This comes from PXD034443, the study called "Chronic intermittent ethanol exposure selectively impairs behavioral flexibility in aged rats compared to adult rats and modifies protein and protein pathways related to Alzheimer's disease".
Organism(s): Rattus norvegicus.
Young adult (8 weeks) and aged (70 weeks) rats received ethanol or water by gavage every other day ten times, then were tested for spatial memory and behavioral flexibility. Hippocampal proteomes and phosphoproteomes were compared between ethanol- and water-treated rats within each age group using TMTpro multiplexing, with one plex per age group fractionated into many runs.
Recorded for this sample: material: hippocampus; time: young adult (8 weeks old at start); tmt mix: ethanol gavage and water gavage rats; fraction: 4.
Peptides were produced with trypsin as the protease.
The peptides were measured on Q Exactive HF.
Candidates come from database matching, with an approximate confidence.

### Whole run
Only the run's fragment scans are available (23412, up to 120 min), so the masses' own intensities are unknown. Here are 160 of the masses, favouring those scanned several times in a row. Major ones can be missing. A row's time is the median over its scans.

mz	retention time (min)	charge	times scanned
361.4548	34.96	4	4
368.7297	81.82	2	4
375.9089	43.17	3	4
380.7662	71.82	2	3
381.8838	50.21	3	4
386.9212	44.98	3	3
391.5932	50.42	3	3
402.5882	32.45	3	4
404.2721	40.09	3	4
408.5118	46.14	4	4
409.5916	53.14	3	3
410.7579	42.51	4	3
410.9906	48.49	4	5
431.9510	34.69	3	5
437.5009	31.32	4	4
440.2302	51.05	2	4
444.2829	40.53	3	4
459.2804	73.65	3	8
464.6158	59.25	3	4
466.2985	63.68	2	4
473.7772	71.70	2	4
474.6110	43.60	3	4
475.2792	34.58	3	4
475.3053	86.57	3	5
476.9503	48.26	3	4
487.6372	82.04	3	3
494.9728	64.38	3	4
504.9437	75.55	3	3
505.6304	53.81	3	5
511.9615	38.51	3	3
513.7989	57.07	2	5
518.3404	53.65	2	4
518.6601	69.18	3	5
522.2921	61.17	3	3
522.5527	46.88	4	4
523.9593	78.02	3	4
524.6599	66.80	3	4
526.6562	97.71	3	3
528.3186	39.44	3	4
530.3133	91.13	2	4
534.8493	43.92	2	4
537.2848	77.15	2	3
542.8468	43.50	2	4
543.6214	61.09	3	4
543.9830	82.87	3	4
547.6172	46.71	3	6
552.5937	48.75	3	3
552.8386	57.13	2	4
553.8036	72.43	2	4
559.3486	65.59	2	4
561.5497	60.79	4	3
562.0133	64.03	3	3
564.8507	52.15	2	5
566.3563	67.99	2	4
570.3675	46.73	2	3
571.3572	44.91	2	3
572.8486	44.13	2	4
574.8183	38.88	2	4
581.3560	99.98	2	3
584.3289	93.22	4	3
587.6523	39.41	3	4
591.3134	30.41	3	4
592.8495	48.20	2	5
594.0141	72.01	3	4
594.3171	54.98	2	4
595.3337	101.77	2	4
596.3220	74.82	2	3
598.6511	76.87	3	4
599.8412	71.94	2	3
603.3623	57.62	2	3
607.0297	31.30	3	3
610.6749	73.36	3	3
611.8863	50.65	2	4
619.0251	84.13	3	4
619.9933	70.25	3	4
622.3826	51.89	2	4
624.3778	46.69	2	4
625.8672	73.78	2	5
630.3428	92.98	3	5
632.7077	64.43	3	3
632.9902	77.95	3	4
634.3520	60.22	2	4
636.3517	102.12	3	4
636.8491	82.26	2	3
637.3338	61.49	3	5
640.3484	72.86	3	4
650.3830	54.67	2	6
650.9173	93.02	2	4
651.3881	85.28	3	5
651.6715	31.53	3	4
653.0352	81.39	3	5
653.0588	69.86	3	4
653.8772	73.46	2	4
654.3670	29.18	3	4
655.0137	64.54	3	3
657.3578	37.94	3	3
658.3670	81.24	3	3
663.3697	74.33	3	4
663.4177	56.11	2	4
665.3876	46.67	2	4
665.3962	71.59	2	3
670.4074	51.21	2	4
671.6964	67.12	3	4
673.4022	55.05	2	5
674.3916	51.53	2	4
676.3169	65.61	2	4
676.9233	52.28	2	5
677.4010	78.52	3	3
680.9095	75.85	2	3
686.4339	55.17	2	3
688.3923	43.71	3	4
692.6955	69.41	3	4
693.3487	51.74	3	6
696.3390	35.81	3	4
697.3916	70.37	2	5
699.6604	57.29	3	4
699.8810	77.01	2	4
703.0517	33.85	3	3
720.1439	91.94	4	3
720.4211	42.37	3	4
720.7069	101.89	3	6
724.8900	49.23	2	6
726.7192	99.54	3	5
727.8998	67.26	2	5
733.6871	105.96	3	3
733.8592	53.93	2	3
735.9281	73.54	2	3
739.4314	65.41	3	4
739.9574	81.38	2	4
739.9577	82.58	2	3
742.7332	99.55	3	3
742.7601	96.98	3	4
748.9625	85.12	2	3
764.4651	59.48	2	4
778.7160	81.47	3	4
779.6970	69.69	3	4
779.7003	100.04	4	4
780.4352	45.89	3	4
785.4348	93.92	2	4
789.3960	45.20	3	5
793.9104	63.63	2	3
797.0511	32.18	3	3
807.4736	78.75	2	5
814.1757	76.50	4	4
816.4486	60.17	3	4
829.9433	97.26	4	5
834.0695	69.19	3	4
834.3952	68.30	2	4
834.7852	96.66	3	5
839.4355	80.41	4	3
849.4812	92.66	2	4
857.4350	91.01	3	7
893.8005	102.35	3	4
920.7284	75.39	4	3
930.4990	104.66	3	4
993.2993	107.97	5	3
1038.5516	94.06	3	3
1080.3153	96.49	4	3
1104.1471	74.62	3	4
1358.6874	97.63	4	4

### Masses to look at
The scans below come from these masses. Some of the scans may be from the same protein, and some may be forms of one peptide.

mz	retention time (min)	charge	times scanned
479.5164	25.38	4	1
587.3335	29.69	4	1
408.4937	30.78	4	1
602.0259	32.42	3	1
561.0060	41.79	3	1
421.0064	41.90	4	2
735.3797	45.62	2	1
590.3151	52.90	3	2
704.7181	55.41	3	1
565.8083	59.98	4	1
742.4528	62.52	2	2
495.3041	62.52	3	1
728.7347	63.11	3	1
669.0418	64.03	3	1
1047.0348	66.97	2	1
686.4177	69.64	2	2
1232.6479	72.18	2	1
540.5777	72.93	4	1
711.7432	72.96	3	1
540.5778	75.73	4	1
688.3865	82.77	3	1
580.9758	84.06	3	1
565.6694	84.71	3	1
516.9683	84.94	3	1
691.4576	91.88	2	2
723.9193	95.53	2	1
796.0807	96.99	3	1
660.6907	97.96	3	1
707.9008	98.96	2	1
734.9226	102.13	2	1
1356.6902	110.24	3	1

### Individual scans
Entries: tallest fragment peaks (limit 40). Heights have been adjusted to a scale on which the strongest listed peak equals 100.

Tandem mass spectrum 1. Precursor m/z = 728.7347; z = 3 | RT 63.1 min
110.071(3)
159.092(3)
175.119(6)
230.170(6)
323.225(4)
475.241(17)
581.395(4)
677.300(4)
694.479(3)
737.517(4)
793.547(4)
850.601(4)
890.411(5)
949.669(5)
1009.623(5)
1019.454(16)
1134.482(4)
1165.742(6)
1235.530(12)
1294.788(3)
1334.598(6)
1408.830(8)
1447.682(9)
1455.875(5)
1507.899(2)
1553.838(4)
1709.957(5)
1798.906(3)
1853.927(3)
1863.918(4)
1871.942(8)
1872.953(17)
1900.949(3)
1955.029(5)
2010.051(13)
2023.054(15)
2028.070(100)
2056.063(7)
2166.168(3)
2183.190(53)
Shortlist:
#1 [+304.2071]-K[+304.2071]LVTDENVSDNWR (0.99)
From: Low molecular weight phosphotyrosine protein phosphatase (Acp1, P41498)
Annotation: immonium W = 159.092, y1 = 175.119, y3 = 475.241, y5 = 677.300, b1 = 737.517, b2 = 850.601, y7 = 890.411, b3 = 949.669, y8 = 1019.454, y9 = 1134.482, b5 = 1165.742, y10 = 1235.530, b6 = 1294.788, y11 = 1334.598, b7 = 1408.830, y12 = 1447.682, b8 = 1507.899, b10 = 1709.957

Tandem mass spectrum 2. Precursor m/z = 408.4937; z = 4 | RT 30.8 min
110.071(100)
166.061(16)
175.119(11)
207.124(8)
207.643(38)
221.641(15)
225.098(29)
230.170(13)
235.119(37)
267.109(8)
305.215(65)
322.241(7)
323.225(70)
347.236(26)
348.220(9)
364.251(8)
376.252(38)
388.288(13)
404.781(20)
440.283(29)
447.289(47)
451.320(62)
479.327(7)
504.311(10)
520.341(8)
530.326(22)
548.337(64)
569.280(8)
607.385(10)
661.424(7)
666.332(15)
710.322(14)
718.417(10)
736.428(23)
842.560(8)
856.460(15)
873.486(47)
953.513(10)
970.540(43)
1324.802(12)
Shortlist:
#1 [+304.2071]-AK[+304.2071]IPDDHAR (0.70)
From: Tetratricopeptide repeat protein 17 (Ttc17, B5DEL3), if the peptide is right
Annotation: immonium H = 110.071, y1 = 175.119, whole tag = 305.215, b1 = 376.252, b2^2 = 404.781, y6 = 710.322

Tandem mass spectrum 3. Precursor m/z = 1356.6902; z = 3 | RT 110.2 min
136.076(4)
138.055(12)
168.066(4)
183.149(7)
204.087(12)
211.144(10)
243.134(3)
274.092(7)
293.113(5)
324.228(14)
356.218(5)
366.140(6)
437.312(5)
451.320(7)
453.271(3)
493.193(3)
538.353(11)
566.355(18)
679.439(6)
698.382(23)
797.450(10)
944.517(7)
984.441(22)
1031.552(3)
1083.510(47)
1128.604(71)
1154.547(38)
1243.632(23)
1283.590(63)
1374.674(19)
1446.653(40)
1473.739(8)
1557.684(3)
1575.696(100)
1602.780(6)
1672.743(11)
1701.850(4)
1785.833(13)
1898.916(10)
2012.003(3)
Shortlist:
#1 [+304.2071]-QC[+57.0215]DEFVAEYEPLLLEILVEVMDPSFVC[+57.0215]SK[+304.2071] (0.99)
From: Prosaposin (Psap, P10960)
Annotation: immonium Y = 136.076, int PL-28 = 183.149, int PL = 211.144, int LE = 243.134, int EY = 293.113, int PLL = 324.228, int LLE = 356.218, int PLLL = 437.312, y1 = 451.320, int EPLL = 453.271, int AEYE = 493.193, y2 = 538.353, int PLLLE = 566.355, int PLLLEI = 679.439, y3 = 698.382, y4 = 797.450, y5 = 944.517, b5 = 984.441, y6 = 1031.552, b6 = 1083.510, y7 = 1128.604, b7 = 1154.547, y8 = 1243.632, b8 = 1283.590, y9 = 1374.674, b9 = 1446.653, y10 = 1473.739, b10-18 = 1557.684, b10 = 1575.696, y11 = 1602.780, b11 = 1672.743, y12 = 1701.850, b12 = 1785.833, b13 = 1898.916, b14 = 2012.003

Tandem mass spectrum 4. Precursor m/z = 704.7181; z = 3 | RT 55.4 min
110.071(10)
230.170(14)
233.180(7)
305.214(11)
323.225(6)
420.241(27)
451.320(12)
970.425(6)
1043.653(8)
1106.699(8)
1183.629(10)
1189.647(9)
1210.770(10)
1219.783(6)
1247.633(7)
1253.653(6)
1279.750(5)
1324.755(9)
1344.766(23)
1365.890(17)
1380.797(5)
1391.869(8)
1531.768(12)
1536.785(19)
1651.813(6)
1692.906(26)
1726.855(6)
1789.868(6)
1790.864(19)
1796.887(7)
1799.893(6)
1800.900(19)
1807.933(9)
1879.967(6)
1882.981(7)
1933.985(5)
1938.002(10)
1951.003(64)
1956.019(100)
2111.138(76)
Shortlist:
#1 [+304.2071]-N[+0.9840]GGFC[+57.0215]EVC[+57.0215]K[+304.2071]K[+304.2071] (0.60)
From: Prosaposin (Psap, P10960), if the peptide is right
Annotation: whole tag = 305.214, b1 = 420.241, y1 = 451.320, b6 = 970.425, y3 = 1043.653, y9 = 1692.906

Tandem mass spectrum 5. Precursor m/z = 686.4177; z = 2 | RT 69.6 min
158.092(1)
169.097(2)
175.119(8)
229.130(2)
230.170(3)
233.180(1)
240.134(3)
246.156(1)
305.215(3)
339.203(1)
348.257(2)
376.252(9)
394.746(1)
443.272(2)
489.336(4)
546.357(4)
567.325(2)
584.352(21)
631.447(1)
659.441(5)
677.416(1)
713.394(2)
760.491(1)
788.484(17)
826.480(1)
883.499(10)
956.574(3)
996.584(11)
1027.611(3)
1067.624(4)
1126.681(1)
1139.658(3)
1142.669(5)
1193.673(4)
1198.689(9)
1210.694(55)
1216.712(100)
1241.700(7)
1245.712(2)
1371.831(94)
Shortlist:
#1 [+304.2071]-ALGIEPAAVAR (0.99)
From: Immunity-related GTPase Q (Irgq, A0ABK0M2S5)
Annotation: y1-17 = 158.092, y1 = 175.119, y2-17 = 229.130, int PAA = 240.134, y2 = 246.156, whole tag = 305.215, int PAAV = 339.203, a1 = 348.257, b1 = 376.252, b2 = 489.336, b3 = 546.357, y6-17 = 567.325, y6 = 584.352, a4 = 631.447, b4 = 659.441, precursor-18^2 = 677.416, y7 = 713.394, a5 = 760.491, b5 = 788.484, y8 = 826.480, y9 = 883.499, b7 = 956.574, y10 = 996.584, b8 = 1027.611, b9 = 1126.681, precursor = 1371.831

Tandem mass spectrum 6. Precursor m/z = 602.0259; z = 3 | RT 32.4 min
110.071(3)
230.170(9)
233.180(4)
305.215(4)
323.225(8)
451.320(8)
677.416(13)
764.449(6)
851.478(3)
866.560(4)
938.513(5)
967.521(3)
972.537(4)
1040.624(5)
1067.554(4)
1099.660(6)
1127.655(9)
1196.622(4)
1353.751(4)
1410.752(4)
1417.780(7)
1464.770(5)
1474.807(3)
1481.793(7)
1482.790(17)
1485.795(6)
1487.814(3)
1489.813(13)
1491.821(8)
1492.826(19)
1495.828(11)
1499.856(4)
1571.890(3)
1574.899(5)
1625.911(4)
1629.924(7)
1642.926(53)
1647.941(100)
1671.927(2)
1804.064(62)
Shortlist:
#1 [+304.2071]-K[+304.2071]ESSSPEK[+304.2071] (0.90)
From: [F-actin]-monooxygenase MICAL1 (Mical1, D3ZBP4)
Annotation: whole tag = 305.215, y1 = 451.320, y3 = 677.416, y4 = 764.449, y5 = 851.478, b2 = 866.560, y6 = 938.513, b4 = 1040.624, y7 = 1067.554, a5 = 1099.660, b5 = 1127.655, b7 = 1353.751, precursor = 1804.064

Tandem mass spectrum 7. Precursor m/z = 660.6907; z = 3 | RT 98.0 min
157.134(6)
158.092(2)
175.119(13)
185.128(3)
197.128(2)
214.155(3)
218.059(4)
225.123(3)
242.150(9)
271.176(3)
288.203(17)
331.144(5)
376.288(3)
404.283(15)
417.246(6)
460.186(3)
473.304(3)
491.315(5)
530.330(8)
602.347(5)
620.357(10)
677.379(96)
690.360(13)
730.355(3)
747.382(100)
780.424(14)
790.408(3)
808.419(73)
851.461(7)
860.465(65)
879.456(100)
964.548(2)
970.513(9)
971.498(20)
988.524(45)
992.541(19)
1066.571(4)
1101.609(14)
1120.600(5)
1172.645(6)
Shortlist:
#1 [+304.2071]-VSEGMALQLGC[+57.0215]LELR (0.99)
From: Protein-tyrosine kinase 2-beta (Ptk2b, P70600)
Annotation: int AL-28 = 157.134, y1-17 = 158.092, y1 = 175.119, int AL = 185.128, int LQ-28 = 214.155, int GC[+57.0215] = 218.059, int LQ = 242.150, y2-17 = 271.176, y2 = 288.203, int LGC[+57.0215] = 331.144, a1 = 376.288, b1 = 404.283, y3 = 417.246, int GC[+57.0215]LE = 460.186, b2-18 = 473.304, b2 = 491.315, y4 = 530.330, b3-18 = 602.347, b3 = 620.357, b4 = 677.379, y5 = 690.360, y6-17 = 730.355, y6 = 747.382, a5 = 780.424, b5-18 = 790.408, b5 = 808.419, a6 = 851.461, y7 = 860.465, b6 = 879.456, a7 = 964.548, y8-18 = 970.513, y8-17 = 971.498, y8 = 988.524, b7 = 992.541, y9 = 1101.609, b8 = 1120.600, y10 = 1172.645

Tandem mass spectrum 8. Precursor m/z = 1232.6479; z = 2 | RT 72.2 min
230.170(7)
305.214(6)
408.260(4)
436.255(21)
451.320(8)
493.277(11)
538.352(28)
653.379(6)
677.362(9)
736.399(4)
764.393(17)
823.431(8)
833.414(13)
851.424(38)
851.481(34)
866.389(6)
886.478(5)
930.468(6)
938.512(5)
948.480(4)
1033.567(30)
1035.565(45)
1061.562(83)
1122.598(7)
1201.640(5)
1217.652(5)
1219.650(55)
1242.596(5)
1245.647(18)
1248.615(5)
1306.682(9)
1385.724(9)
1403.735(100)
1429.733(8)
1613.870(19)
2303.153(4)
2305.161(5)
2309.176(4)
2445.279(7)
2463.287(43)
Shortlist:
#1 [+304.2071]-MGPSSSPIPSPSPSPTDSK[+304.2071] (0.99)
From: Protein kinase C gamma type (Prkcg, P63319)
Annotation: whole tag = 305.214, a1 = 408.260, b1 = 436.255, y1 = 451.320, b2 = 493.277, y2 = 538.352, y3 = 653.379, b4 = 677.362, a5 = 736.399, b5 = 764.393, a6 = 823.431, b6-18 = 833.414, b6 = 851.424, y5 = 851.481, b7-18 = 930.468, y6 = 938.512, b7 = 948.480, a8 = 1033.567, y7 = 1035.565, b8 = 1061.562, y8 = 1122.598, y9-18 = 1201.640, a10 = 1217.652, y9 = 1219.650, b10 = 1245.647, y10 = 1306.682, y11-18 = 1385.724, y11 = 1403.735, b12 = 1429.733, y13 = 1613.870

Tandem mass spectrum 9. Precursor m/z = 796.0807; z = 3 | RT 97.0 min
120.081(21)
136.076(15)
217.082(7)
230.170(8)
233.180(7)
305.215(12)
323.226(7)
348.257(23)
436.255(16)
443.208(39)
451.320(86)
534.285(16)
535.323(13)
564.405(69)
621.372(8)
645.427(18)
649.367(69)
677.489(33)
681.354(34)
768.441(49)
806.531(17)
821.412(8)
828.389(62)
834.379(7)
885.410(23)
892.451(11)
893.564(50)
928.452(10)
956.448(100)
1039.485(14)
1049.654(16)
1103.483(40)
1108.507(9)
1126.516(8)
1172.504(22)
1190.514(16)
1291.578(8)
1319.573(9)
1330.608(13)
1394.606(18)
Shortlist:
#1 [+304.2071]-NDFM[+15.9949]GAM[+15.9949]SFGVSELLK[+304.2071] (0.99)
From: Protein kinase C gamma type (Prkcg, P63319)
Annotation: immonium F = 120.081, int SE = 217.082, whole tag = 305.215, y1 = 451.320, b2 = 534.285, y2 = 564.405, y3 = 677.489, b3 = 681.354, y4 = 806.531, b5-64 = 821.412, b4 = 828.389, b5 = 885.410, b6-64 = 892.451, y5 = 893.564, a6 = 928.452, b6 = 956.448, b7-64 = 1039.485, y7 = 1049.654, b7 = 1103.483, b8-64 = 1126.516, b8-18 = 1172.504, b8 = 1190.514, b9-18 = 1319.573, b10-64 = 1330.608, b10 = 1394.606

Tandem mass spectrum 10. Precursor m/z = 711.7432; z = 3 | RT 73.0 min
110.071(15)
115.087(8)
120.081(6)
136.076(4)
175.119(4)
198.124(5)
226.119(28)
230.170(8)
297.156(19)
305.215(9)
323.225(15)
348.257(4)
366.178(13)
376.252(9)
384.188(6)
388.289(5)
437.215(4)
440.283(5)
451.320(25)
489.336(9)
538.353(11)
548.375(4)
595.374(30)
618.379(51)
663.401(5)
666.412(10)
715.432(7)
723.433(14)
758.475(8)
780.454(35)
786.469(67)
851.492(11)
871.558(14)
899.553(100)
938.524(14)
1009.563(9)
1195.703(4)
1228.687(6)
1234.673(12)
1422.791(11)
Shortlist:
#1 [+304.2071]-ALEPALPQASAGGAGSK[+304.2071] (0.99)
From: Similar to C21orf70 protein (Slx9, F7F4R7)
Annotation: int PQ-28 = 198.124, int PQ = 226.119, int PQA = 297.156, whole tag = 305.215, a1 = 348.257, b1 = 376.252, int PQAS = 384.188, y1 = 451.320, b2 = 489.336, y2 = 538.353, y3 = 595.374, b3 = 618.379, y4 = 666.412, b4 = 715.432, y5 = 723.433, a5 = 758.475, y6 = 780.454, b5 = 786.469, y7 = 851.492, a6 = 871.558, b6 = 899.553, y8 = 938.524, y9 = 1009.563, b9 = 1195.703, y11 = 1234.673

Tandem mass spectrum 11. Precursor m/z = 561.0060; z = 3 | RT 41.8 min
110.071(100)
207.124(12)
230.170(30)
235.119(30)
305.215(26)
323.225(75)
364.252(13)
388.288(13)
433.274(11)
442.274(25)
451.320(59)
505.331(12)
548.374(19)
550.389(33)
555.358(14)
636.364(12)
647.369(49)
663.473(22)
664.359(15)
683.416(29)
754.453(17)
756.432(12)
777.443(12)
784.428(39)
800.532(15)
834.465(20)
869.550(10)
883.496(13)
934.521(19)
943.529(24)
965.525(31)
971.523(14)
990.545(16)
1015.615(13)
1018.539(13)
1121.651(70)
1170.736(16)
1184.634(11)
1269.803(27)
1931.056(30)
Shortlist:
#1 [+304.2071]-NLDHPHIVK[+304.2071] (0.99)
From: Protein-tyrosine kinase 2-beta (Ptk2b, P70600)
Annotation: immonium H = 110.071, whole tag = 305.215, y1 = 451.320, y2 = 550.389, b3 = 647.369, y3 = 663.473, a4 = 756.432, b4 = 784.428, y4 = 800.532, a6 = 990.545, b6 = 1018.539

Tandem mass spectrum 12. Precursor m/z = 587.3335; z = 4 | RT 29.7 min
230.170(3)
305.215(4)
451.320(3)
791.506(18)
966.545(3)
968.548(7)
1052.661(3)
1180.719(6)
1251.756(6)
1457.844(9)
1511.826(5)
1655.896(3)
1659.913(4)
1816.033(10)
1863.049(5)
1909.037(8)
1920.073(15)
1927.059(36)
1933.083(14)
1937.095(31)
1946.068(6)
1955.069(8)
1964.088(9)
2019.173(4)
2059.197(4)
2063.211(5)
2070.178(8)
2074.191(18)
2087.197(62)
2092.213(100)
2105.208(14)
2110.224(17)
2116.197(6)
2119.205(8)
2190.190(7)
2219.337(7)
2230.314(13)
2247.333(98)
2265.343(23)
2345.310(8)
Shortlist: none found

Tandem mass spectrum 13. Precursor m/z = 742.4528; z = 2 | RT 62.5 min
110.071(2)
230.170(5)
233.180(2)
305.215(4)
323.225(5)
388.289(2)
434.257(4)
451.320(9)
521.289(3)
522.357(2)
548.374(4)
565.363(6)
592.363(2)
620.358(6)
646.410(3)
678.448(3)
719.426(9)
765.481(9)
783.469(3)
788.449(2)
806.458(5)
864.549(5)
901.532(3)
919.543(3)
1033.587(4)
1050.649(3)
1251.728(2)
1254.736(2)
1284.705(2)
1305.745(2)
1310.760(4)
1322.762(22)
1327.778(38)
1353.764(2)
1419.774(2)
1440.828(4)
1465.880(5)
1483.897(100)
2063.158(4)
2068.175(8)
Shortlist:
#1 [+304.2071]-ESVVSINK[+304.2071] (0.99)
From: Tyrosine-protein kinase (Jak1, A6JRN2)
Annotation: whole tag = 305.215, b1 = 434.257, y1 = 451.320, b2 = 521.289, y2 = 565.363, a3 = 592.363, b3 = 620.358, y3 = 678.448, b4 = 719.426, y4 = 765.481, b5-18 = 788.449, b5 = 806.458, y5 = 864.549, b6-18 = 901.532, b6 = 919.543, b7 = 1033.587, y7 = 1050.649, precursor = 1483.897

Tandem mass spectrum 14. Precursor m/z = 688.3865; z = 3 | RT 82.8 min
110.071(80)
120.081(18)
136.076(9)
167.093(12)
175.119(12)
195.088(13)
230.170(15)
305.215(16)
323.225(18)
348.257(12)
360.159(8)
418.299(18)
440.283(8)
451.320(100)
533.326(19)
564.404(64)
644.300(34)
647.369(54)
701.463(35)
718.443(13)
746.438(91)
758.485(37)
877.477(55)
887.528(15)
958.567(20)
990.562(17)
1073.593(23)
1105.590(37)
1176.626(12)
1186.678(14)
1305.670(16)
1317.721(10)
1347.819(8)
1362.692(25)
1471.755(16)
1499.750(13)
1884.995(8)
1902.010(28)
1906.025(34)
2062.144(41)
Shortlist:
#1 [+304.2071]-LDNVMLDAEGHIK[+304.2071] (0.99)
From: Protein kinase C gamma type (Prkcg, P63319)
Annotation: immonium H = 110.071, int GH-28 = 167.093, int GH = 195.088, whole tag = 305.215, int MLD = 360.159, b1 = 418.299, y1 = 451.320, b2 = 533.326, y2 = 564.404, b3 = 647.369, y3 = 701.463, a4 = 718.443, b4 = 746.438, y4 = 758.485, b5 = 877.477, y5 = 887.528, y6 = 958.567, b6 = 990.562, y7 = 1073.593, b7 = 1105.590, b8 = 1176.626, y8 = 1186.678, b9 = 1305.670, y9 = 1317.721, b10 = 1362.692, a11 = 1471.755, b11 = 1499.750

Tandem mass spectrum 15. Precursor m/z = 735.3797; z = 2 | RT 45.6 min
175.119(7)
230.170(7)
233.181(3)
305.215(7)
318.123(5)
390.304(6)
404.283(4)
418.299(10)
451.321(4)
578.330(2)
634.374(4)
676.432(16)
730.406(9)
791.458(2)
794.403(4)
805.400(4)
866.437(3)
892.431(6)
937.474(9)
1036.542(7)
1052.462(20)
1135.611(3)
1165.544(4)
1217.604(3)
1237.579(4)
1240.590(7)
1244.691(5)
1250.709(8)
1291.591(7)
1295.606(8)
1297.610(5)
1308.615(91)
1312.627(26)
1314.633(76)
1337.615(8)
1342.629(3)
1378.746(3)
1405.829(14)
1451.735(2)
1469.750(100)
Shortlist:
#1 [+304.2071]-IC[+57.0215]SGGSAVVC[+57.0215]R (0.99)
From: Prosaposin (Psap, P10960)
Annotation: y1 = 175.119, whole tag = 305.215, y2-17 = 318.123, a1 = 390.304, b1 = 418.299, b2 = 578.330, y8 = 805.400, b6 = 866.437, y9 = 892.431, b7 = 937.474, b8 = 1036.542, y10 = 1052.462, b9 = 1135.611, precursor = 1469.750

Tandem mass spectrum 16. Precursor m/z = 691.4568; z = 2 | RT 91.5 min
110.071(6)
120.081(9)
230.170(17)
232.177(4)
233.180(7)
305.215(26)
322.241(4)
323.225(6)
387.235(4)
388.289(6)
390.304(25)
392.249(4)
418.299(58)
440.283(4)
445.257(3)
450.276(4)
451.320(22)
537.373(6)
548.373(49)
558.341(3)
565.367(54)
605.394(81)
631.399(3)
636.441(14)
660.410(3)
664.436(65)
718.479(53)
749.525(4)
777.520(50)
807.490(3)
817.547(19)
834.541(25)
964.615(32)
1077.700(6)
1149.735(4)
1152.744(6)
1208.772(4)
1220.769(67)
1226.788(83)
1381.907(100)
Shortlist:
#1 [+304.2071]-IFVLGPK[+304.2071] (0.99)
From: Elongation factor-like GTPase 1 (Efl1, A6JCK4)
Annotation: immonium F = 120.081, whole tag = 305.215, a1 = 390.304, b1 = 418.299, y1 = 451.320, a2 = 537.373, y2 = 548.373, b2 = 565.367, y3 = 605.394, a3 = 636.441, b3 = 664.436, y4 = 718.479, a4 = 749.525, b4 = 777.520, y5 = 817.547, b5 = 834.541, y6 = 964.615, precursor = 1381.907

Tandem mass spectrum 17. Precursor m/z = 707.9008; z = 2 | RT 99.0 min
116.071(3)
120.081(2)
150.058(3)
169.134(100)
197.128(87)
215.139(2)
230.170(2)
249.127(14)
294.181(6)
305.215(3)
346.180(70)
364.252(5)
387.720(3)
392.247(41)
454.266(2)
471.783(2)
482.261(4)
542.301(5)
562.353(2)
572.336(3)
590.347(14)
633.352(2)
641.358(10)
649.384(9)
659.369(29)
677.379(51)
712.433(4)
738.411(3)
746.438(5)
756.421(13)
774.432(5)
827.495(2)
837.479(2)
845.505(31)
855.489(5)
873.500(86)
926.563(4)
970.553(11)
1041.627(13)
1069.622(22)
Shortlist:
#1 [+304.2071]-SPTSPVPVPVM (0.99)
From: Protein kinase C gamma type (Prkcg, P63319)
Annotation: y1 = 150.058, int PV-28 = 169.134, int PV = 197.128, y2 = 249.127, int PVP = 294.181, whole tag = 305.215, y3 = 346.180, a1 = 364.252, b1 = 392.247, int PTSPV = 482.261, y5 = 542.301, a3 = 562.353, b3-18 = 572.336, b3 = 590.347, a4 = 649.384, b4-18 = 659.369, b4 = 677.379, a5 = 746.438, b5-18 = 756.421, b5 = 774.432, a6 = 845.505, b6-18 = 855.489, b6 = 873.500, b7 = 970.553, a8 = 1041.627, b8 = 1069.622

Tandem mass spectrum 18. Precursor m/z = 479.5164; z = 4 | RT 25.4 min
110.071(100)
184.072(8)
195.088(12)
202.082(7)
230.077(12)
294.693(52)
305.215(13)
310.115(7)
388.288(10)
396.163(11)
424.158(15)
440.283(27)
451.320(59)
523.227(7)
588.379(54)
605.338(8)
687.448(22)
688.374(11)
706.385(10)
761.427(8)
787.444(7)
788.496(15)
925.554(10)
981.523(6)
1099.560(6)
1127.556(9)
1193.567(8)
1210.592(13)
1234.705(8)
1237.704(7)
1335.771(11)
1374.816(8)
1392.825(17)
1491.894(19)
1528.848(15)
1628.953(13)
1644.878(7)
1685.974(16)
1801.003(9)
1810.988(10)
Shortlist:
#1 [+304.2071]-NDGHVYHTVHK[+304.2071] (0.99)
From: Sodium-dependent phosphate transporter 2 (Slc20a2, Q63488)
Annotation: immonium H = 110.071, int GH = 195.088, y2^2 = 294.693, whole tag = 305.215, int DGH = 310.115, y1 = 451.320, y2 = 588.379, y3 = 687.448, y4 = 788.496, y5 = 925.554, a7 = 1099.560, b7 = 1127.556, b8-18 = 1210.592

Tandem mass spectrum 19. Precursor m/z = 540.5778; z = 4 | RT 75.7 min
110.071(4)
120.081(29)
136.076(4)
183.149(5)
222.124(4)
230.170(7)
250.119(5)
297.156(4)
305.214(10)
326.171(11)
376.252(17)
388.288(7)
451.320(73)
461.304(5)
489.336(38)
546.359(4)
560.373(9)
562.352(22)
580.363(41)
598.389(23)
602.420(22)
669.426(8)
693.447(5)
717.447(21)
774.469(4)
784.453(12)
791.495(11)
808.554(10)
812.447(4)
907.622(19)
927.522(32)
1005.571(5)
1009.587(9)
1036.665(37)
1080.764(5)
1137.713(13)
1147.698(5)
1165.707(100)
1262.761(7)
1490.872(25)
Shortlist:
#1 [+304.2071]-K[+304.2071]AVEEPLN[+0.9840]AFK[+304.2071] (0.98)
From: Isoform 2 of Leukocyte surface antigen CD47 (Cd47, P97829-2) (or a close relative)
Annotation: immonium F = 120.081, whole tag = 305.214, int PLN[+0.9840] = 326.171, y1 = 451.320, y2 = 598.389, y3 = 669.426, y4 = 784.453, b2 = 808.554, b3 = 907.622, b4 = 1036.665, a5 = 1137.713, b5-18 = 1147.698, b5 = 1165.707, b6 = 1262.761, b8 = 1490.872

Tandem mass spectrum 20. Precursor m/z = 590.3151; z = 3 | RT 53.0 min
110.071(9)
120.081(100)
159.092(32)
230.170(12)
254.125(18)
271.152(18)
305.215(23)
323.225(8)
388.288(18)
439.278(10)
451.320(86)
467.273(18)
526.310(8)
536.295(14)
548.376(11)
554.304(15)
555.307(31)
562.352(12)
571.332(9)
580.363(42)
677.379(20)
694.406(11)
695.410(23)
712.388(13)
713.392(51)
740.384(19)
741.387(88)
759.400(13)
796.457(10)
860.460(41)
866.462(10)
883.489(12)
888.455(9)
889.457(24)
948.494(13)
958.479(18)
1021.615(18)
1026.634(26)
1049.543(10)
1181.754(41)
Shortlist:
#1 NRPVSWFSTNEK[+304.2071] (0.99)
From: Isoform 2 of Leukocyte surface antigen CD47 (Cd47, P97829-2) (or a close relative)
Annotation: immonium F = 120.081, immonium W = 159.092, b2-17 = 254.125, b2 = 271.152, whole tag = 305.215, a4 = 439.278, y1 = 451.320, b4 = 467.273, a5 = 526.310, b5-18 = 536.295, b5 = 554.304, y2-18 = 562.352, y2 = 580.363, y3-17 = 677.379, y3 = 694.406, a6 = 712.388, b6 = 740.384, y10-17^2 = 741.387

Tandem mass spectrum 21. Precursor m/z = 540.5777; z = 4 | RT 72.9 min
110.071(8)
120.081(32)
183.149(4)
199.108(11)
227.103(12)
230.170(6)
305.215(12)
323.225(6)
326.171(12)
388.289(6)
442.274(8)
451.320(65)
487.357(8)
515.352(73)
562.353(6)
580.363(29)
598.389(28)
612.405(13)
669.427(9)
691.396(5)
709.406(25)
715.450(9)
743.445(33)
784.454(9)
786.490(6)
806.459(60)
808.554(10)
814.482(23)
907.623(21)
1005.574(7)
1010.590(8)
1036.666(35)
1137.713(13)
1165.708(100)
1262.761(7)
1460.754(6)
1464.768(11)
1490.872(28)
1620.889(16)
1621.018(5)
Same precursor as scan 19, but 3 min earlier. Recurring here: that scan's b4, b5, b6, b8, y1, y2, y3 and y4.
Shortlist:
#1 [+304.2071]-K[+304.2071]AVEEPLN[+0.9840]AFK[+304.2071] (0.99)
From: Isoform 2 of Leukocyte surface antigen CD47 (Cd47, P97829-2) (or a close relative)
Annotation: immonium F = 120.081, int EP-28 = 199.108, int EP = 227.103, whole tag = 305.215, int PLN[+0.9840] = 326.171, y1 = 451.320, y2 = 598.389, y3 = 669.427, y4 = 784.454, b2 = 808.554, b3 = 907.623, b4 = 1036.666, a5 = 1137.713, b5 = 1165.708, b6 = 1262.761, b8 = 1490.872

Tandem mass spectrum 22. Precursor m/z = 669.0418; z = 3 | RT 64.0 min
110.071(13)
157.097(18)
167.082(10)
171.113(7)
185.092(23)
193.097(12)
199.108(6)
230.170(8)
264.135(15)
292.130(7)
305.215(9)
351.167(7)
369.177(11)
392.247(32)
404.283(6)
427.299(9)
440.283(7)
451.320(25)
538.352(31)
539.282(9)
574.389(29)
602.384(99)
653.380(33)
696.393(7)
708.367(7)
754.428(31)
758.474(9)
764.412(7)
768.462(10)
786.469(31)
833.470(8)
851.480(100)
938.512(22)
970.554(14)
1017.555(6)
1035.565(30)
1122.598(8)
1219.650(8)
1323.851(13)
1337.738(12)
Relative to scan 8, this peptide measures about 459.18 Da lighter. Recurring here: scan 8's y1, y2, y3, y5, y6, y7, y8 and y9. Shifted by that mass: scan 8's b6 to 392.247 (b1 here), b8 to 602.384 (b3 here), b10 to 786.469 (b5 here), b12 to 970.554 (b7 here).
Shortlist:
#1 [+304.2071]-SPIPSPSPSPTDSK[+304.2071] (0.99)
From: Protein kinase C gamma type (Prkcg, P63319)
Annotation: int PS-28 = 157.097, int PS-18 = 167.082, int PT-28 = 171.113, int PS = 185.092, int PT = 199.108, whole tag = 305.215, int PSPS = 369.177, b1 = 392.247, y1 = 451.320, y2 = 538.352, a3 = 574.389, b3 = 602.384, y3 = 653.380, y4 = 754.428, a5 = 758.474, b5-18 = 768.462, b5 = 786.469, y5-18 = 833.470, y5 = 851.480, y6 = 938.512, b7 = 970.554, y7-18 = 1017.555, y7 = 1035.565, y8 = 1122.598, y9 = 1219.650

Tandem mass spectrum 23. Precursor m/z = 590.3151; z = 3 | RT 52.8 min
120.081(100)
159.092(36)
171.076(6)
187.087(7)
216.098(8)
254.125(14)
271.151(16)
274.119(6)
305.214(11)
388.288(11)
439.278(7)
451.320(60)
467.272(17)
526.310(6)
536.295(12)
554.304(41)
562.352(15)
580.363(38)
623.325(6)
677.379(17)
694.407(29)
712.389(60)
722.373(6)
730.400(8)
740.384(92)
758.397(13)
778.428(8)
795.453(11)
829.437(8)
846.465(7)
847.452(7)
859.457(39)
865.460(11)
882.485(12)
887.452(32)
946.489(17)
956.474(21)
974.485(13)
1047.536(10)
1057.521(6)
The same precursor as scan 20 and at about the same time. Shared peaks include scan 20's b2, b4, b5, b6, y1, y2 and y3.
Shortlist:
#1 NRPVSWFSTNEK[+304.2071] (0.99)
From: Isoform 2 of Leukocyte surface antigen CD47 (Cd47, P97829-2) (or a close relative)
Annotation: immonium F = 120.081, immonium W = 159.092, int TN = 216.098, b2-17 = 254.125, b2 = 271.151, int SW = 274.119, whole tag = 305.214, a4 = 439.278, y1 = 451.320, b4 = 467.272, a5 = 526.310, b5-18 = 536.295, b5 = 554.304, y2-18 = 562.352, y2 = 580.363, y3-17 = 677.379, y3 = 694.407, a6 = 712.389, b6-18 = 722.373, b6 = 740.384, y4-17 = 778.428, y4 = 795.453, a7 = 859.457, y5-17 = 865.460, y5 = 882.485, b7 = 887.452, a8 = 946.489, b8-18 = 956.474, b8 = 974.485, b9-18 = 1057.521

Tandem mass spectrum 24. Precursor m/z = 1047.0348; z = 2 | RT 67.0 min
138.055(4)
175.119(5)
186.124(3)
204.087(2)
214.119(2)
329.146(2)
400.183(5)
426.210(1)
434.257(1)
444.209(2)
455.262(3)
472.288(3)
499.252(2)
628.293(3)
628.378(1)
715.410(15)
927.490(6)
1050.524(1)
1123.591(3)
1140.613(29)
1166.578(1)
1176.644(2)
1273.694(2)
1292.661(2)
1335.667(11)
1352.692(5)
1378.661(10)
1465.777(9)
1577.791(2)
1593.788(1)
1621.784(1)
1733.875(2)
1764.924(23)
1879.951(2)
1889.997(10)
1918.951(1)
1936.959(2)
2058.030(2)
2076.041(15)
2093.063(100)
Shortlist:
#1 NVDAVEIPDGRPDSGVPSLR (0.99)
From: Immunity-related GTPase Q (Irgq, A0ABK0M2S5)
Annotation: y1 = 175.119, a2 = 186.124, b2 = 214.119, b3 = 329.146, b4 = 400.183, int PDGR = 426.210, y4-17 = 455.262, y4 = 472.288, b5 = 499.252, b6 = 628.293, y6 = 628.378, y7 = 715.410, y9 = 927.490, y11-17 = 1123.591, y11 = 1140.613, b11 = 1166.578, y13-17 = 1335.667, y13 = 1352.692, b13 = 1378.661, y14 = 1465.777, y15-17 = 1577.791, a16 = 1593.788, b16 = 1621.784, y17 = 1764.924, y18 = 1879.951, b19 = 1918.951, precursor = 2093.063

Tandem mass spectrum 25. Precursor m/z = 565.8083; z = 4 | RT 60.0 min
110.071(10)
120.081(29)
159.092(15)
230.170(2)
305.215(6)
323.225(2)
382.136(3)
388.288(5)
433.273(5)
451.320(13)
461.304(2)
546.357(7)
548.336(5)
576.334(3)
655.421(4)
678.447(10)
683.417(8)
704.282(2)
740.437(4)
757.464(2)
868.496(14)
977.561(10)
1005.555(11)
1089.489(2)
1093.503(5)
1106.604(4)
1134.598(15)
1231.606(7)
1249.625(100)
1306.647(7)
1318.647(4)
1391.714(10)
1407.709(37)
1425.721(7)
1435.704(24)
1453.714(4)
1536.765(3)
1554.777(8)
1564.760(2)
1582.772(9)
Shortlist:
#1 [+304.2071]-QLHGQHEDWFINK[+304.2071] (0.99)
From: Deoxyguanosine kinase (Dguok, D3ZDE4)
Annotation: immonium H = 110.071, immonium F = 120.081, immonium W = 159.092, whole tag = 305.215, int HED = 382.136, b1 = 433.273, y1 = 451.320, b2 = 546.357, y2-17 = 548.336, a3 = 655.421, y3 = 678.447, b3 = 683.417, b4 = 740.437, b5 = 868.496, a6 = 977.561, b6 = 1005.555, a7 = 1106.604, b7 = 1134.598, b8-18 = 1231.606, b8 = 1249.625, a9 = 1407.709, b9 = 1435.704, a10 = 1554.777, b10-18 = 1564.760, b10 = 1582.772

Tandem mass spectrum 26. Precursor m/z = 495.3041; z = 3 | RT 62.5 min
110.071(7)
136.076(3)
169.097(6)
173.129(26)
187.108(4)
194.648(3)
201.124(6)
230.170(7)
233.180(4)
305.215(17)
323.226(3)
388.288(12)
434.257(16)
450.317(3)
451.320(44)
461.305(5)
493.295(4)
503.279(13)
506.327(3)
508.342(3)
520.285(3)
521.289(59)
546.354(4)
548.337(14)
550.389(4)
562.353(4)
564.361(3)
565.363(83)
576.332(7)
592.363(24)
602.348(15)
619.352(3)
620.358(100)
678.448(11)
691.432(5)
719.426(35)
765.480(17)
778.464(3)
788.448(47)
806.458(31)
Same neutral mass as scan 13, in a different charge state and at about the same time. The peaks in common include scan 13's b2, b3, b4, b5, y1, y2, y3 and y4.
Shortlist:
#1 [+304.2071]-ESVVSINK[+304.2071] (0.99)
From: Tyrosine-protein kinase (Jak1, A6JRN2)
Annotation: int SV-18 = 169.097, int SI-28 = 173.129, int SV = 187.108, int SI = 201.124, whole tag = 305.215, b1 = 434.257, y1 = 451.320, a2 = 493.295, b2-18 = 503.279, b2 = 521.289, y2-17 = 548.337, y2 = 565.363, a3 = 592.363, b3-18 = 602.348, b3 = 620.358, y3 = 678.448, a4 = 691.432, b4 = 719.426, y4 = 765.480, a5 = 778.464, b5-18 = 788.448, b5 = 806.458

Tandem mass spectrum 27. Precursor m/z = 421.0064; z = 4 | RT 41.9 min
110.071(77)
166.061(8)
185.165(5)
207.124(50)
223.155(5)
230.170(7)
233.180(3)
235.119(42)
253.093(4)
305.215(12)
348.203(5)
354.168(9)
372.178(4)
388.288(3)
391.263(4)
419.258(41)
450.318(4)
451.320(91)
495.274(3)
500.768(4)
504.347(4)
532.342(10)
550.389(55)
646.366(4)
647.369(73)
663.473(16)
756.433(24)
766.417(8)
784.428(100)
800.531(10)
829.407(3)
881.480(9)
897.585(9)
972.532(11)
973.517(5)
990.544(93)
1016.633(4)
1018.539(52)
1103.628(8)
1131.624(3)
Same neutral mass as scan 11, at another charge and at about the same time. The peaks in common include that scan's b3, b4, b6, y1, y2, y3 and y4.
Shortlist:
#1 [+304.2071]-NLDHPHIVK[+304.2071] (0.99)
From: Protein-tyrosine kinase 2-beta (Ptk2b, P70600)
Annotation: immonium H = 110.071, int HP-28 = 207.124, int HP = 235.119, int DH = 253.093, whole tag = 305.215, int PHI = 348.203, int HPH = 372.178, a1 = 391.263, b1 = 419.258, y1 = 451.320, b6-18^2 = 500.768, a2 = 504.347, b2 = 532.342, y2 = 550.389, b3 = 647.369, y3 = 663.473, a4 = 756.433, b4-18 = 766.417, b4 = 784.428, y4 = 800.531, b5 = 881.480, y5 = 897.585, a6 = 990.544, b6 = 1018.539, a7 = 1103.628, b7 = 1131.624

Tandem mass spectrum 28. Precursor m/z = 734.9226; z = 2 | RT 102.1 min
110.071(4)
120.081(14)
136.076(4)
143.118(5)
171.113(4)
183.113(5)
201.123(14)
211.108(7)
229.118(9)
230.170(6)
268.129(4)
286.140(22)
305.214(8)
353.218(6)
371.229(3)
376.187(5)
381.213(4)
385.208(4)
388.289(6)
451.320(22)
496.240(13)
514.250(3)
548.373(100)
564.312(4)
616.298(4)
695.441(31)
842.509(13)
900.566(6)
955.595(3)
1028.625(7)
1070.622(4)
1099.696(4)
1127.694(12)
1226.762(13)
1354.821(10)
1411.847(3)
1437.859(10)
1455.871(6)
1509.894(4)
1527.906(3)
Shortlist:
#1 EVGLDLFFPK[+304.2071] (0.99)
From: Protein-tyrosine kinase 2-beta (Ptk2b, P70600)
Annotation: immonium F = 120.081, int GL-28 = 143.118, int GL = 171.113, a2 = 201.123, b2-18 = 211.108, b2 = 229.118, b3-18 = 268.129, b3 = 286.140, whole tag = 305.214, int DLF = 376.187, b4-18 = 381.213, int VGLD = 385.208, y1 = 451.320, b5-18 = 496.240, b5 = 514.250, y2 = 548.373, y3 = 695.441, y4 = 842.509, y5 = 955.595, y6 = 1070.622

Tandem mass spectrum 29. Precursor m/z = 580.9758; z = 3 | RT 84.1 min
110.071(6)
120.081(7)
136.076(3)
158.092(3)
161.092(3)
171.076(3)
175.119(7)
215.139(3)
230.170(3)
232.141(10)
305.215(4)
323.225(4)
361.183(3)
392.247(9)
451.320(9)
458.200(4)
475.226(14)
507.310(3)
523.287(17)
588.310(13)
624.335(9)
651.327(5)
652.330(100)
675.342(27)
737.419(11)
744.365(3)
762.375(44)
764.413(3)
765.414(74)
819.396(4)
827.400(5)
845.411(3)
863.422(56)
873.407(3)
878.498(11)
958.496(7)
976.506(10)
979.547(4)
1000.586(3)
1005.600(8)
Shortlist:
#1 [+304.2071]-SMELLTSSLNEGR (0.99)
From: Elongation factor-like GTPase 1 (Efl1, A6JCK4)
Annotation: y1-17 = 158.092, y1 = 175.119, int LT = 215.139, y2 = 232.141, whole tag = 305.215, y3 = 361.183, b1 = 392.247, y4-17 = 458.200, y4 = 475.226, b2 = 523.287, y5 = 588.310, a3 = 624.335, b3 = 652.330, y6 = 675.342, a4 = 737.419, y7-18 = 744.365, y7 = 762.375, b4 = 765.414, y8-18 = 845.411, y8 = 863.422, b5 = 878.498, y9-18 = 958.496, y9 = 976.506, b6 = 979.547

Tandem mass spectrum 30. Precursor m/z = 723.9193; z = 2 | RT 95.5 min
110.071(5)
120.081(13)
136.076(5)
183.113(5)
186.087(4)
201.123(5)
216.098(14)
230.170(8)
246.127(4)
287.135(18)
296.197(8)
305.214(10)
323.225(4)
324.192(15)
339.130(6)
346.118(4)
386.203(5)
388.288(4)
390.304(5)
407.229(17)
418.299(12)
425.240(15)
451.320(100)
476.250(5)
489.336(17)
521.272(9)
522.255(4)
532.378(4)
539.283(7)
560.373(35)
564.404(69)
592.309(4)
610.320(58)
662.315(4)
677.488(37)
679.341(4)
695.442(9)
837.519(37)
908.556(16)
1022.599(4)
Shortlist:
#1 [+304.2071]-TM[+15.9949]GC[+57.0215]LLK[+304.2071] (0.30)
From: Thioesterase superfamily member 7 (Them7, A0A0G2JYZ9), if the peptide is right
Annotation: whole tag = 305.214, y1 = 451.320, y2 = 564.404, b3-18 = 592.309, b3 = 610.320, y3 = 677.488, y4 = 837.519

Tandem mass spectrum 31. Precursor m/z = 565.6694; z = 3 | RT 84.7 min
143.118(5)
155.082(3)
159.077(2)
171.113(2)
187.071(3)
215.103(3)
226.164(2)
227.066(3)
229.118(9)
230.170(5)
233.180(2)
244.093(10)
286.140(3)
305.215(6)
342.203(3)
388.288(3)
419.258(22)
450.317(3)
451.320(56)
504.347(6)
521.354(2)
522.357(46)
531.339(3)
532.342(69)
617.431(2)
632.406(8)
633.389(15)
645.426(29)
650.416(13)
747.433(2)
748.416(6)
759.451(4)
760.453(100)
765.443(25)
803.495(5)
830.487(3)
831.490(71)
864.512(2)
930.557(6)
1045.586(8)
Shortlist:
#1 [+304.2071]-NLLDAVDQAK[+304.2071] (0.99)
From: Protein-tyrosine kinase 2-beta (Ptk2b, P70600)
Annotation: int AV-28 = 143.118, int DA-28 = 159.077, int AV = 171.113, int DA = 187.071, int VD = 215.103, y1^2 = 226.164, int LD = 229.118, int DQ = 244.093, int DAV = 286.140, whole tag = 305.215, int LLD = 342.203, b1 = 419.258, y1 = 451.320, a2 = 504.347, y2 = 522.357, b2 = 532.342, a3 = 617.431, y3-18 = 632.406, y3-17 = 633.389, b3 = 645.426, y3 = 650.416, y4-18 = 747.433, y4-17 = 748.416, b4 = 760.453, y4 = 765.443, a5 = 803.495, b5 = 831.490, y5 = 864.512, b6 = 930.557, b7 = 1045.586

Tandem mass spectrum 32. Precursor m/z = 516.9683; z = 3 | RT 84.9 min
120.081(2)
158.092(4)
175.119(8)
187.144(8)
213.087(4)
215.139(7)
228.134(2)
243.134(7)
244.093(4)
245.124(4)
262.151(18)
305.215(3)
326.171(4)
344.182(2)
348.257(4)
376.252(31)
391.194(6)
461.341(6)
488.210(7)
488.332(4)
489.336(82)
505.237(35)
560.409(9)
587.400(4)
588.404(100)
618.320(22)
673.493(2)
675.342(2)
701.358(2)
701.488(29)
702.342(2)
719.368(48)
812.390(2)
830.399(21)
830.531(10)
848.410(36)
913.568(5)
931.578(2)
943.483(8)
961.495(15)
Shortlist:
#1 [+304.2071]-ALVLETLNESR (0.99)
From: RUS family member 1 (Rusf1, Q499P8)
Annotation: y1-17 = 158.092, y1 = 175.119, int TL-28 = 187.144, int TL = 215.139, int LN = 228.134, int LE = 243.134, int NE = 244.093, y2-17 = 245.124, y2 = 262.151, whole tag = 305.215, int LET-18 = 326.171, int LET = 344.182, a1 = 348.257, b1 = 376.252, y3 = 391.194, a2 = 461.341, y4-17 = 488.210, b2 = 489.336, y4 = 505.237, a3 = 560.409, b3 = 588.404, y5 = 618.320, a4 = 673.493, y6-18 = 701.358, b4 = 701.488, y6-17 = 702.342, y6 = 719.368, y7-18 = 830.399, b5 = 830.531, y7 = 848.410, b6-18 = 913.568, b6 = 931.578, y8-18 = 943.483, y8 = 961.495

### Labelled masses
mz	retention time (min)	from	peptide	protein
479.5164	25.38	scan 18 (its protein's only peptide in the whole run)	[+304.2071]-NDGHVYHTVHK[+304.2071]	Slc20a2 (rests on one peptide)
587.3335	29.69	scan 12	unlabelled	-
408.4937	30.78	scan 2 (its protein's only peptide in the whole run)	[+304.2071]-AK[+304.2071]IPDDHAR (uncertain)	Ttc17, if the peptide is right (rests on one peptide)
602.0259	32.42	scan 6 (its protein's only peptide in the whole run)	[+304.2071]-K[+304.2071]ESSSPEK[+304.2071]	Mical1 (rests on one peptide)
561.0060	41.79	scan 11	[+304.2071]-NLDHPHIVK[+304.2071]	Ptk2b
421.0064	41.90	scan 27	[+304.2071]-NLDHPHIVK[+304.2071]	Ptk2b
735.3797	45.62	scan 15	[+304.2071]-IC[+57.0215]SGGSAVVC[+57.0215]R	Psap
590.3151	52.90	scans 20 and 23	NRPVSWFSTNEK[+304.2071]	Cd47 (or a close relative)
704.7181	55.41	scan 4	[+304.2071]-N[+0.9840]GGFC[+57.0215]EVC[+57.0215]K[+304.2071]K[+304.2071] (uncertain)	Psap, if the peptide is right
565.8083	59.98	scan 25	[+304.2071]-QLHGQHEDWFINK[+304.2071]	Dguok
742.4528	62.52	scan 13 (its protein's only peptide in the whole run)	[+304.2071]-ESVVSINK[+304.2071]	Jak1 (rests on one peptide)
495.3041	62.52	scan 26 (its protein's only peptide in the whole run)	[+304.2071]-ESVVSINK[+304.2071]	Jak1 (rests on one peptide)
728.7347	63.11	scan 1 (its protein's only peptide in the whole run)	[+304.2071]-K[+304.2071]LVTDENVSDNWR	Acp1 (rests on one peptide)
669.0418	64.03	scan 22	[+304.2071]-SPIPSPSPSPTDSK[+304.2071]	Prkcg
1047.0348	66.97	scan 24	NVDAVEIPDGRPDSGVPSLR	Irgq
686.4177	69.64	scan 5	[+304.2071]-ALGIEPAAVAR	Irgq
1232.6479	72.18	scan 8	[+304.2071]-MGPSSSPIPSPSPSPTDSK[+304.2071]	Prkcg
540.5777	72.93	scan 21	[+304.2071]-K[+304.2071]AVEEPLN[+0.9840]AFK[+304.2071]	Cd47 (or a close relative)
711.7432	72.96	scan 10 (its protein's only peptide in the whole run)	[+304.2071]-ALEPALPQASAGGAGSK[+304.2071]	Slx9 (rests on one peptide)
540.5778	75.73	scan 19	[+304.2071]-K[+304.2071]AVEEPLN[+0.9840]AFK[+304.2071]	Cd47 (or a close relative)
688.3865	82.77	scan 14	[+304.2071]-LDNVMLDAEGHIK[+304.2071]	Prkcg
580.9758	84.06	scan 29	[+304.2071]-SMELLTSSLNEGR	Efl1
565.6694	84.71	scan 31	[+304.2071]-NLLDAVDQAK[+304.2071]	Ptk2b
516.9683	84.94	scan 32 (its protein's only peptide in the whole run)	[+304.2071]-ALVLETLNESR	Rusf1 (rests on one peptide)
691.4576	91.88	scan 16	[+304.2071]-IFVLGPK[+304.2071]	Efl1
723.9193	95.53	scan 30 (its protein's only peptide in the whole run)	[+304.2071]-TM[+15.9949]GC[+57.0215]LLK[+304.2071] (only a guess)	Them7, if the peptide is right (rests on one peptide)
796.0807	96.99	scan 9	[+304.2071]-NDFM[+15.9949]GAM[+15.9949]SFGVSELLK[+304.2071]	Prkcg
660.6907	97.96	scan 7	[+304.2071]-VSEGMALQLGC[+57.0215]LELR	Ptk2b
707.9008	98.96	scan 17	[+304.2071]-SPTSPVPVPVM	Prkcg
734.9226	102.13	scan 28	EVGLDLFFPK[+304.2071]	Ptk2b
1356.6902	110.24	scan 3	[+304.2071]-QC[+57.0215]DEFVAEYEPLLLEILVEVMDPSFVC[+57.0215]SK[+304.2071]	Psap

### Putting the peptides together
- Scans 3 and 15: 2 peptides of Prosaposin (Psap, P10960). These scans cover residues 24-34 and 480-508 of its 554 residues. Scan 4 may belong here too.
- Scans 5 and 24: 2 peptides of Immunity-related GTPase Q (Irgq, A0ABK0M2S5). These scans cover residues 151-170 and 599-609 of its 703 residues.
- Scans 7, 11, 27, 28 and 31: 4 peptides of Protein-tyrosine kinase 2-beta (Ptk2b, P70600). These scans cover residues 170-184, 207-216, 480-488 and 989-998 of its 1009 residues.
- Scans 8, 9, 14, 17 and 22: 5 peptides of Protein kinase C gamma type (Prkcg, P63319). These scans cover residues 253-268, 317-335, 483-495 and 687-697 of its 697 residues.
- Scans 16 and 29: 2 peptides of Elongation factor-like GTPase 1 (Efl1, A6JCK4). These scans cover residues 522-528 and 775-787 of its 1127 residues.
- Scans 19, 20, 21 and 23: 2 peptides of Isoform 2 of Leukocyte surface antigen CD47 (Cd47, P97829-2). These scans cover residues 126-137 and 299-309 of its 318 residues. Each could also come from a close relative.